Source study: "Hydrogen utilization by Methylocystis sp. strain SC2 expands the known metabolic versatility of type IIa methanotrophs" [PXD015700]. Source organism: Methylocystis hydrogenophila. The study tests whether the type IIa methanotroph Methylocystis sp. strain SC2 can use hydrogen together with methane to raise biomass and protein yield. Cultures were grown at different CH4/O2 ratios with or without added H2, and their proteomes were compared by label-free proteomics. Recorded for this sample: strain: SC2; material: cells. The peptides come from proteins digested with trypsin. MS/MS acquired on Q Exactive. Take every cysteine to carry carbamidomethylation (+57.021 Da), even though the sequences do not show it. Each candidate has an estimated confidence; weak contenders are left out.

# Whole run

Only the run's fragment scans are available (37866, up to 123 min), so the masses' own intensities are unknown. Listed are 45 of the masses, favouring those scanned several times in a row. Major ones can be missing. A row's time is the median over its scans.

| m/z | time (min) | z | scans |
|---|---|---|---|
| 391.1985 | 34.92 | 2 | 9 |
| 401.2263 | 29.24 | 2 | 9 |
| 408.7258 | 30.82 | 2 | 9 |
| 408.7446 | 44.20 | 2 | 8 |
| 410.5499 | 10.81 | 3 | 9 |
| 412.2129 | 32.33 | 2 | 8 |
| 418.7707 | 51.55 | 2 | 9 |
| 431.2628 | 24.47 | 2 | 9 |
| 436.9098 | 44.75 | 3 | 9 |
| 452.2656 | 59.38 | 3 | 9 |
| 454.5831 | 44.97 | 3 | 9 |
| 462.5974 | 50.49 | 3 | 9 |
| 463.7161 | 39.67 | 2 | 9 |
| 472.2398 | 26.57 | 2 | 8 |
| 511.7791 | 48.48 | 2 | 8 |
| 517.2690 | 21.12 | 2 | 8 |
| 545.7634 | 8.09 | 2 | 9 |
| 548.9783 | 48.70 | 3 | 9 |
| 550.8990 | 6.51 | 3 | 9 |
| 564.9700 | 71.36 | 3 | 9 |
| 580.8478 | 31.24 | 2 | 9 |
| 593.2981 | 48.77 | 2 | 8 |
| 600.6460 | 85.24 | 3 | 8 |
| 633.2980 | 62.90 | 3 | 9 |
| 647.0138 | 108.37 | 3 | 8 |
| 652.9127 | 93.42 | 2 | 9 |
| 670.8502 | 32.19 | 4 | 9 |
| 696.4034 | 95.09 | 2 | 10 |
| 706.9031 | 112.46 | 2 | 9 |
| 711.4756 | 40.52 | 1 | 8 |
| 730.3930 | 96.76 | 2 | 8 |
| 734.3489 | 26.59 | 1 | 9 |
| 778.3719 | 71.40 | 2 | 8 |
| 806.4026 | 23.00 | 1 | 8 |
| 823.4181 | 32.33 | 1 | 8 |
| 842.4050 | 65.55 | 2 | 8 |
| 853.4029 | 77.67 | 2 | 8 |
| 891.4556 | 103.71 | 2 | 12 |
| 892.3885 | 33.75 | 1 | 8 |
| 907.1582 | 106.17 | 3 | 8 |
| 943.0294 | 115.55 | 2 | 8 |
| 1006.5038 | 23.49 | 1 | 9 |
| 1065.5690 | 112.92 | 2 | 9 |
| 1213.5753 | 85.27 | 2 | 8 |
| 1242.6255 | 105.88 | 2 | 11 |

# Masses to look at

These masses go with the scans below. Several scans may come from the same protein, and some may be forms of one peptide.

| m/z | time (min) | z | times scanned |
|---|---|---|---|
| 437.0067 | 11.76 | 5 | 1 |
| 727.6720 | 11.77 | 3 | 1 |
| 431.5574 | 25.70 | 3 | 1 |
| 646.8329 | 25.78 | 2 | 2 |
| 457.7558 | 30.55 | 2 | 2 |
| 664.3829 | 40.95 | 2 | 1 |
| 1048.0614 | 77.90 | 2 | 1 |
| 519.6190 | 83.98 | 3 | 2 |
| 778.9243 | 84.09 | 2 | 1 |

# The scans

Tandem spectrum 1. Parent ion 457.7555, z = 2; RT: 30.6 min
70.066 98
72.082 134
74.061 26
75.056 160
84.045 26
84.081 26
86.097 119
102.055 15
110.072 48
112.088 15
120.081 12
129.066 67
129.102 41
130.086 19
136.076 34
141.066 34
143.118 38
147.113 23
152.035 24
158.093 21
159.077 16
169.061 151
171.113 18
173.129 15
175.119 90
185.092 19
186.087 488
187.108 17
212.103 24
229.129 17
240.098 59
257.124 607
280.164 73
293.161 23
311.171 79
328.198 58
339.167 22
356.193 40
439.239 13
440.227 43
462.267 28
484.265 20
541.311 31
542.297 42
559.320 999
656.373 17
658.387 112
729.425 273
Call: NAALDAALR - very low, 35%
Source protein: Ribonuclease VapC (vapC, A0ABX6EFC5, Methylocystis rosea), if the peptide is right
Fragment assignments: imm L/I (86.10); imm R-NH3 (112.09); a2 (158.09); b2-NH3 (169.06); y1 (175.12); b2 (186.09); a3 (229.13); b3-NH3 (240.10); b3 (257.12); y6 (658.39); y7 (729.43)

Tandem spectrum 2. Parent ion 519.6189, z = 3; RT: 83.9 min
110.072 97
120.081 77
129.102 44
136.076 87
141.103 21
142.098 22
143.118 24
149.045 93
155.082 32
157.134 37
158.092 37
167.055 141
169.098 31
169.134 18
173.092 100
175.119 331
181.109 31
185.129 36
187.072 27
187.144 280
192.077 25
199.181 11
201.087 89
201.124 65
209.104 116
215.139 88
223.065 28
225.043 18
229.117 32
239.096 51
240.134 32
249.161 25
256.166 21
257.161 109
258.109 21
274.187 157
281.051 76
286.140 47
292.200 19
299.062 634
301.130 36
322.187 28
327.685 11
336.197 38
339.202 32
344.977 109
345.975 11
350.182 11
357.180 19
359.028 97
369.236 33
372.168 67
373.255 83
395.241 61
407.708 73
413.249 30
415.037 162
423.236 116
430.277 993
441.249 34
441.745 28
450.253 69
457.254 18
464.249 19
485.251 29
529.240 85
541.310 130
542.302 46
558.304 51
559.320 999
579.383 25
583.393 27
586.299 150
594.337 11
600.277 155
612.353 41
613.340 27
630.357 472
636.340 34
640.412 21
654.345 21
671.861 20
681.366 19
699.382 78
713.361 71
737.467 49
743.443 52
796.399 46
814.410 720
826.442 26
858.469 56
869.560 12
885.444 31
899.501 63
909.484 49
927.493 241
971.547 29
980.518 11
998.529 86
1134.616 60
Call: TLAHYLDLAEGVVR - high, 99%
Source protein: Glutamine--fructose-6-phosphate aminotransferase [isomerizing] (glmS, A0ABX6EL91, Methylocystis rosea)
Fragment assignments: imm H (110.07); imm Y (136.08); internal LA-CO (157.13); y1-NH3 (158.09); internal AE-CO (173.09); y1 (175.12); internal AH-CO (181.11); internal LA (185.13); internal EG (187.07); a2 (187.14); internal AE (201.09); internal LD-CO (201.12); internal AH (209.10); b2 (215.14); internal LD (229.12); internal GVV (256.17); y2-NH3 (257.16); internal AEG (258.11); y2 (274.19); internal EGV (286.14); internal HY (301.13); internal LAH (322.19); internal AEGV (357.18); internal AHY (372.17); y3 (373.26); a4 (395.24); b7²⁺ (407.71); y4-NH3 (413.25); b4 (423.24); y4 (430.28); b8²⁺ (464.25); internal LAHY (485.25); internal HYLD (529.24); y5-H2O (541.31); a5 (558.30); y5 (559.32); b5 (586.30); y6 (630.36); y11²⁺ (636.34); y12²⁺ (671.86); b6-H2O (681.37); b6 (699.38); y7 (743.44); b7-H2O (796.40); b7 (814.41); y8 (858.47); a8 (899.50); b8-H2O (909.48); b8 (927.49); y9 (971.55); b9-H2O (980.52); b9 (998.53); y10 (1134.62)

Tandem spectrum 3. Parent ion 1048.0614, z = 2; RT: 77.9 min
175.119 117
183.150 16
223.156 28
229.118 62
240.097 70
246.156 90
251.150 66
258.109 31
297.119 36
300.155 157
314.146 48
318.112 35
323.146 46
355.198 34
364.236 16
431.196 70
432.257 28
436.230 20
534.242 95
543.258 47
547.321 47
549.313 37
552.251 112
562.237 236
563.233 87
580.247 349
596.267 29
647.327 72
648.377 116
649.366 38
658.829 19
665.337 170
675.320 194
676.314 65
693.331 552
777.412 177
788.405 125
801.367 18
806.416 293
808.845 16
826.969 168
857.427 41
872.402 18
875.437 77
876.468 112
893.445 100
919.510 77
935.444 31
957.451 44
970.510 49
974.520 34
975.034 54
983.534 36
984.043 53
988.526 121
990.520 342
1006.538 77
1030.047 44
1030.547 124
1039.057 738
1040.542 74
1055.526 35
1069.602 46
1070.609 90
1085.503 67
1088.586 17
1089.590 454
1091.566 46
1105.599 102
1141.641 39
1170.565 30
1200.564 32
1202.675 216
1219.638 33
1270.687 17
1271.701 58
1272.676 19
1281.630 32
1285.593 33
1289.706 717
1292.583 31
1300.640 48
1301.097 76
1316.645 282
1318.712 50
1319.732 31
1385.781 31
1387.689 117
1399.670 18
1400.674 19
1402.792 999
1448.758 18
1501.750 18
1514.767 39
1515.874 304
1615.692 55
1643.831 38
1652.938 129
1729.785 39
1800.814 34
Call: EQGQHILSIVNVETSTIAR - high, 99%
Source protein: Glutamine--fructose-6-phosphate aminotransferase [isomerizing] (glmS, A0ABX6EL91, Methylocystis rosea)
Fragment assignments: y1 (175.12); internal HI-CO (223.16); internal VE (229.12); b2-H2O (240.10); y2 (246.16); internal HI (251.15); b2 (258.11); b3-H2O (297.12); internal QGQ (314.15); internal GQH (323.15); internal HIL (364.24); internal GQHI (436.23); y5 (547.32); a5 (552.25); b5-H2O (562.24); b5 (580.25); a6 (665.34); b6-H2O (675.32); b6 (693.33); y7 (777.41); b7-H2O (788.41); b7 (806.42); y15²⁺ (826.97); b8-H2O (875.44); b8 (893.45); y17²⁺ (919.51); y18-NH3²⁺ (975.03); y18²⁺ (983.53); y18²⁺ isotope (984.04); b9-H2O (988.53); y9 (990.52); b9 (1006.54); precursor-H2O²⁺ (1039.06); y10 (1089.59); b10 (1105.60); y11 (1202.68); b11 (1219.64); y12-H2O (1271.70); y12-NH3 (1272.68); y12 (1289.71); b12 (1318.71); y13 (1402.79); y14 (1515.87); y15 (1652.94)

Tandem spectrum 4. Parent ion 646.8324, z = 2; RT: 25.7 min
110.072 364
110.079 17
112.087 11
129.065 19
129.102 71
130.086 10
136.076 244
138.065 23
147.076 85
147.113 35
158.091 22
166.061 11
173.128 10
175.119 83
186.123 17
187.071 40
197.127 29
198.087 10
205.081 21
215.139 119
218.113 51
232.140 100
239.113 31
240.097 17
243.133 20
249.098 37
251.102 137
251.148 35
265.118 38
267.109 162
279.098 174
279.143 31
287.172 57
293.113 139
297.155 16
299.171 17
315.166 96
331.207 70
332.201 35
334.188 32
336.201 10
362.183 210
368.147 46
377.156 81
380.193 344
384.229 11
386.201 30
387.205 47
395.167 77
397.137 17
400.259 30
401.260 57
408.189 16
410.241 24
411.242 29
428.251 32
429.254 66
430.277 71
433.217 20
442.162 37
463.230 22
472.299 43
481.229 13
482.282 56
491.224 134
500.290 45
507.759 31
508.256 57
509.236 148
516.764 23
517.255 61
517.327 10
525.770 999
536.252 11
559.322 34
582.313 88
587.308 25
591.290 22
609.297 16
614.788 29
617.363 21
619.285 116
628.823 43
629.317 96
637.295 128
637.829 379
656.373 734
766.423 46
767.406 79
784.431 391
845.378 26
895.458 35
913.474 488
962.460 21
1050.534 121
Call: EIHEQPEVVGR - high, 99%
Source protein: Glutamine--fructose-6-phosphate aminotransferase [isomerizing] (glmS, A0ABX6EL91, Methylocystis rosea)
Fragment assignments: imm H (110.07); imm R-NH3 (112.09); y1-NH3 (158.09); y1 (175.12); a2 (215.14); y2 (232.14); internal HE-CO (239.11); b2 (243.13); internal HE-H2O (249.10); internal IH (251.15); internal HE (267.11); y3 (331.21); b3-H2O (362.18); internal HEQ-H2O (377.16); b3 (380.19); internal HEQ (395.17); y4 (430.28); b4-H2O (491.22); internal IHEQ (508.26); b4 (509.24); y9-H2O²⁺ (516.76); y9-NH3²⁺ (517.26); y9²⁺ (525.77); y5 (559.32); y10²⁺ (582.31); a5 (609.30); b5-H2O (619.29); b5 (637.30); precursor-H2O²⁺ (637.83); y6 (656.37); y7-H2O (766.42); y7-NH3 (767.41); y7 (784.43); b7-H2O (845.38); y8-H2O (895.46); y8 (913.47); b8 (962.46); y9 (1050.53)

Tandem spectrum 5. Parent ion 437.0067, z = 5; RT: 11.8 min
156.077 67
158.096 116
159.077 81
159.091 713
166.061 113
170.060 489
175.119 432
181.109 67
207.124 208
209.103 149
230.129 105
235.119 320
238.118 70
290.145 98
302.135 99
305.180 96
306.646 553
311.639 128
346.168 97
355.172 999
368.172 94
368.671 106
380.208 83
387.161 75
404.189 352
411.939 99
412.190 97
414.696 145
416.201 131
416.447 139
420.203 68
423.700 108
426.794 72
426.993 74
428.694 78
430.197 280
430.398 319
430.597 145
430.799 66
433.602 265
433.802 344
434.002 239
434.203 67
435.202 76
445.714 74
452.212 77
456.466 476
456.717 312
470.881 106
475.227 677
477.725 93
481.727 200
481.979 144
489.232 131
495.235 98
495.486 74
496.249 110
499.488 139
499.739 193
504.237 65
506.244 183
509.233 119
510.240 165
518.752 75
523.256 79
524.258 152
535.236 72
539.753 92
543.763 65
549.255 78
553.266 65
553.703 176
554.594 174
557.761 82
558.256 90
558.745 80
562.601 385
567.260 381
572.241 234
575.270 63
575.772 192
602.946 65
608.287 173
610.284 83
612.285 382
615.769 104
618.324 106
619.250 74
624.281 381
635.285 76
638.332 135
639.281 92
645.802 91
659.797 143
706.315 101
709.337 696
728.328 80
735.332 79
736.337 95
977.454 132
Call: WATHGRPTENNAHPHANDR - high, 99%
Source protein: Glutamine--fructose-6-phosphate aminotransferase [isomerizing] (glmS, A0ABX6EL91, Methylocystis rosea)
Fragment assignments: imm W (159.09); y1 (175.12); internal AH-CO (181.11); internal HP-CO (207.12); internal AH (209.10); a2 (230.13); internal HP (235.12); y4²⁺ (238.12); y2 (290.15); y5²⁺ (306.65); b9³⁺ (346.17); y6²⁺ (355.17); y3-NH3 (387.16); y3 (404.19); y7-H2O²⁺ (414.70); y7²⁺ (423.70); precursor-NH3⁵⁺ (433.60); precursor-NH3⁵⁺ isotope (433.80); precursor-NH3⁵⁺ 2nd isotope (434.00); precursor-NH3⁵⁺ 3rd isotope (434.20); b8-NH3²⁺ (445.71); y4 (475.23); b9-NH3²⁺ (510.24); b9²⁺ (518.75); b5-H2O (535.24); y15³⁺ (562.60); b10-NH3²⁺ (567.26); b10²⁺ (575.77); y16³⁺ (608.29); y5 (612.29); b11-NH3²⁺ (624.28); b12-NH3²⁺ (659.80); y6 (709.34); b13-NH3²⁺ (728.33)

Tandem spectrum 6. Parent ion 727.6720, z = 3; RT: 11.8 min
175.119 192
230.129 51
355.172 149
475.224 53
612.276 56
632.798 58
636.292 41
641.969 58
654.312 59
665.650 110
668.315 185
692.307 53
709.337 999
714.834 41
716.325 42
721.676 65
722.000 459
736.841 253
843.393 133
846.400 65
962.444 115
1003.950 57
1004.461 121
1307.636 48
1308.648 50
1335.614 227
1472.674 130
Same neutral mass as scan 5, in a different charge state and at about the same time. Shared peaks include scan 5's y1, y4, y5, y6 and y6²⁺.
Call: WATHGRPTENNAHPHANDR - fairly high, 90%
Source protein: Glutamine--fructose-6-phosphate aminotransferase [isomerizing] (glmS, A0ABX6EL91, Methylocystis rosea)
Fragment assignments: y1 (175.12); a2 (230.13); y6²⁺ (355.17); y4 (475.22); y5 (612.28); b11²⁺ (632.80); y17³⁺ (641.97); y18³⁺ (665.65); b12²⁺ (668.32); y6-NH3 (692.31); y6 (709.34); precursor-H2O³⁺ (721.68); precursor-NH3³⁺ (722.00); b13²⁺ (736.84); y15²⁺ (843.39); y7 (846.40); y17²⁺ (962.44); b18²⁺ (1003.95); b18²⁺ isotope (1004.46); b12 (1335.61); b13 (1472.67)

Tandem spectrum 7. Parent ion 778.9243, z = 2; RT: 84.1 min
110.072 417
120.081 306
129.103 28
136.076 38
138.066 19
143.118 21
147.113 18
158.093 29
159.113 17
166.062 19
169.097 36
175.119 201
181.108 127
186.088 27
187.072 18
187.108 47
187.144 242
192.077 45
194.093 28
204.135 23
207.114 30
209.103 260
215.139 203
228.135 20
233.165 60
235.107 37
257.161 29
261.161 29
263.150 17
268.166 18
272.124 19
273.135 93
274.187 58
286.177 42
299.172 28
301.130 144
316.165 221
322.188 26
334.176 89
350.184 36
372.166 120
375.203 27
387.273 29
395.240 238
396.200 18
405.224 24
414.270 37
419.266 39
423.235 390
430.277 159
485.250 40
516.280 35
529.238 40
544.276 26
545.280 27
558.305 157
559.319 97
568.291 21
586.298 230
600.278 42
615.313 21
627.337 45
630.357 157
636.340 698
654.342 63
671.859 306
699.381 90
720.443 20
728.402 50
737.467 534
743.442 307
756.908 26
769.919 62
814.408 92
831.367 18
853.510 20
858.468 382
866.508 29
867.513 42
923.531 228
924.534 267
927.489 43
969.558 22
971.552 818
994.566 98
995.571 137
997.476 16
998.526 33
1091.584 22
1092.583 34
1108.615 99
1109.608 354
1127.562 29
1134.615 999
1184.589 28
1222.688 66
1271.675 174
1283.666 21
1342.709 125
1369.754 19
The same neutral mass as scan 2, in a different charge state and at about the same time. Recurring here: that scan's y5, y6, y7, y8, y9, y10, y11²⁺ and y12²⁺.
Call: TLAHYLDLAEGVVR - high, 99%
Source protein: Glutamine--fructose-6-phosphate aminotransferase [isomerizing] (glmS, A0ABX6EL91, Methylocystis rosea)
Fragment assignments: imm H (110.07); imm Y (136.08); y1-NH3 (158.09); y1 (175.12); internal AH-CO (181.11); internal EG (187.07); a2 (187.14); internal AH (209.10); b2 (215.14); y2-NH3 (257.16); b3-H2O (268.17); internal HY-CO (273.14); y2 (274.19); b3 (286.18); internal HY (301.13); internal LAH (322.19); internal AHY (372.17); a4 (395.24); b4-H2O (405.22); b4 (423.24); y4 (430.28); internal LAHY (485.25); internal HYLD (529.24); a5 (558.31); y5 (559.32); b5-H2O (568.29); b5 (586.30); y11-H2O²⁺ (627.34); y6 (630.36); y11²⁺ (636.34); y12²⁺ (671.86); b6 (699.38); y13²⁺ (728.40); y7 (743.44); precursor-H2O²⁺ (769.92); b7 (814.41); y8 (858.47); b8 (927.49); y9 (971.55); b9 (998.53); b10 (1127.56); y10 (1134.62); b11 (1184.59); y11 (1271.68); b12 (1283.67); y12 (1342.71)
Another precursor seems to contribute: VSFLNAGEPGPVLVR (2+), giving b2 (187.11); b3 (334.18); y3 (387.27); y7 (737.47); y8 (866.51); y9 (923.53); y10 (994.57); y11 (1108.62)

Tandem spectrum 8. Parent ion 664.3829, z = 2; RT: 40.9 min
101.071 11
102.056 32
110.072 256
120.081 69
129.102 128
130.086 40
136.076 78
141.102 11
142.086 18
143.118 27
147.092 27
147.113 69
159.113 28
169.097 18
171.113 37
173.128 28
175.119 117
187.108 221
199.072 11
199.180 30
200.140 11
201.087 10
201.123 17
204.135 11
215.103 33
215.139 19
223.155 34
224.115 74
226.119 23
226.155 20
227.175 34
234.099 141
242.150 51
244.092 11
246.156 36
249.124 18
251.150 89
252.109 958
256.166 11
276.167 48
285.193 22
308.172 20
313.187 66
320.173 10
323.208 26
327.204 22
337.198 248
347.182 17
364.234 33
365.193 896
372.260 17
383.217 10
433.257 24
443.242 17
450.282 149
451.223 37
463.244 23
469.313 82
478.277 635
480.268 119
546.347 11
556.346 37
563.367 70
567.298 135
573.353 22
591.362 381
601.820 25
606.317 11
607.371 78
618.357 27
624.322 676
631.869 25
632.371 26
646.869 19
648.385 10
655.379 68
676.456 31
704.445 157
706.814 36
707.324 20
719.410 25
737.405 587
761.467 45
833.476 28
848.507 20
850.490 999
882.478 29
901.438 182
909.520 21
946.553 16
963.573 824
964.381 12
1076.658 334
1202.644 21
Call: GGHLILIGSPHAR - high, 99%
Source protein: Glutamine--fructose-6-phosphate aminotransferase [isomerizing] (glmS, A0ABX6EL91, Methylocystis rosea)
Fragment assignments: imm H (110.07); internal IG-CO (143.12); internal IG (171.11); y1 (175.12); internal LI-CO (199.18); internal HL-CO (223.16); a3 (224.12); internal LI (227.18); b3-H2O (234.10); y2 (246.16); internal HL (251.15); b3 (252.11); internal GHL (308.17); a4 (337.20); b4-H2O (347.18); internal HLI (364.23); b4 (365.19); y3 (383.22); a5 (450.28); y4-NH3 (463.24); b5 (478.28); y4 (480.27); a6 (563.37); y5 (567.30); b6-H2O (573.35); b6 (591.36); y6-H2O (606.32); y6 (624.32); precursor-H2O²⁺ (655.38); b7 (704.45); y7 (737.41); b8 (761.47); b9 (848.51); y8 (850.49); y9-NH3 (946.55); y9 (963.57); y10 (1076.66)

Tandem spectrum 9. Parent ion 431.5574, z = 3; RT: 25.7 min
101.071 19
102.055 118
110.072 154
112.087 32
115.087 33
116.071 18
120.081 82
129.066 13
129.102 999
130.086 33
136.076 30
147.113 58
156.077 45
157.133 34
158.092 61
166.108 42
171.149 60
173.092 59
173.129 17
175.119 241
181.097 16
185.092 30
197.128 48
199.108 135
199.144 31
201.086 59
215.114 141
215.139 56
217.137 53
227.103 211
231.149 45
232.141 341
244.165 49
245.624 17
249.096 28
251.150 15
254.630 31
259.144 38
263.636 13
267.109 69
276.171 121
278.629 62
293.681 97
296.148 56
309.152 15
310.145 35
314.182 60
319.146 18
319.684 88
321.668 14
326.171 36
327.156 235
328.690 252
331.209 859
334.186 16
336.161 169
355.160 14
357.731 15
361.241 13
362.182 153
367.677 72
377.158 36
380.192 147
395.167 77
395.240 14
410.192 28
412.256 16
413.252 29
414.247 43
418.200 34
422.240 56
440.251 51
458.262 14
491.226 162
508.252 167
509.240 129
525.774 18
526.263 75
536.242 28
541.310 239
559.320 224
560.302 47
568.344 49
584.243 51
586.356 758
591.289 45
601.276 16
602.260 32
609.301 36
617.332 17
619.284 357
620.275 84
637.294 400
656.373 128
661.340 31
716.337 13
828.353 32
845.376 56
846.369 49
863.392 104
The same neutral mass as scan 4, in a different charge state and at about the same time. Shared peaks include that scan's b4, b5, y1, y2, y3, y5, y6 and y9²⁺.
Call: EIHEQPEVVGR - high, 99%
Source protein: Glutamine--fructose-6-phosphate aminotransferase [isomerizing] (glmS, A0ABX6EL91, Methylocystis rosea)
Fragment assignments: imm Q (101.07); a1 (102.06); imm H (110.07); imm R-NH3 (112.09); y1-NH3 (158.09); y3²⁺ (166.11); internal VV-CO (171.15); y1 (175.12); internal PE-CO (199.11); internal VV (199.14); y2-NH3 (215.11); a2 (215.14); internal PE (227.10); y2 (232.14); internal HE-H2O (249.10); internal IH (251.15); internal HE (267.11); b5-H2O²⁺ (310.15); y3-NH3 (314.18); y6-H2O²⁺ (319.68); internal PEV (326.17); y6²⁺ (328.69); y3 (331.21); internal EQP (355.16); b3-H2O (362.18); b6²⁺ (367.68); internal HEQ-H2O (377.16); b3 (380.19); internal HEQ (395.17); y4-NH3 (413.25); b4-H2O (491.23); internal IHEQ (508.25); b4 (509.24); y9²⁺ (525.77); y5-H2O (541.31); y5 (559.32); a5 (609.30); b5-H2O (619.28); b5 (637.29); y6 (656.37); b6-H2O (716.34); b7-H2O (845.38); b7-NH3 (846.37); b7 (863.39)

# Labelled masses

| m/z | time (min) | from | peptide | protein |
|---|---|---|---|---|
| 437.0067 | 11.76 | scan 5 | WATHGRPTENNAHPHANDR | glmS |
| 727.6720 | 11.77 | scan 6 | WATHGRPTENNAHPHANDR | glmS |
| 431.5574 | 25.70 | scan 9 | EIHEQPEVVGR | glmS |
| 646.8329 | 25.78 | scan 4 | EIHEQPEVVGR | glmS |
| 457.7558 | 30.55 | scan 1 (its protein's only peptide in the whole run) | NAALDAALR (only a guess) | vapC, if the peptide is right (rests on one peptide) |
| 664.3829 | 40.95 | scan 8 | GGHLILIGSPHAR | glmS |
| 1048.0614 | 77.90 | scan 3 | EQGQHILSIVNVETSTIAR | glmS |
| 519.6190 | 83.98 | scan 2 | TLAHYLDLAEGVVR | glmS |
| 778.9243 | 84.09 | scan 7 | TLAHYLDLAEGVVR | glmS |

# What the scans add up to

- Scans 2, 3, 4, 5, 6, 7, 8 and 9: 5 peptides of Glutamine--fructose-6-phosphate aminotransferase [isomerizing] (glmS, A0ABX6EL91, Methylocystis rosea). These scans cover residues 74-92, 255-279, 363-381 and 539-551 of its 609 residues.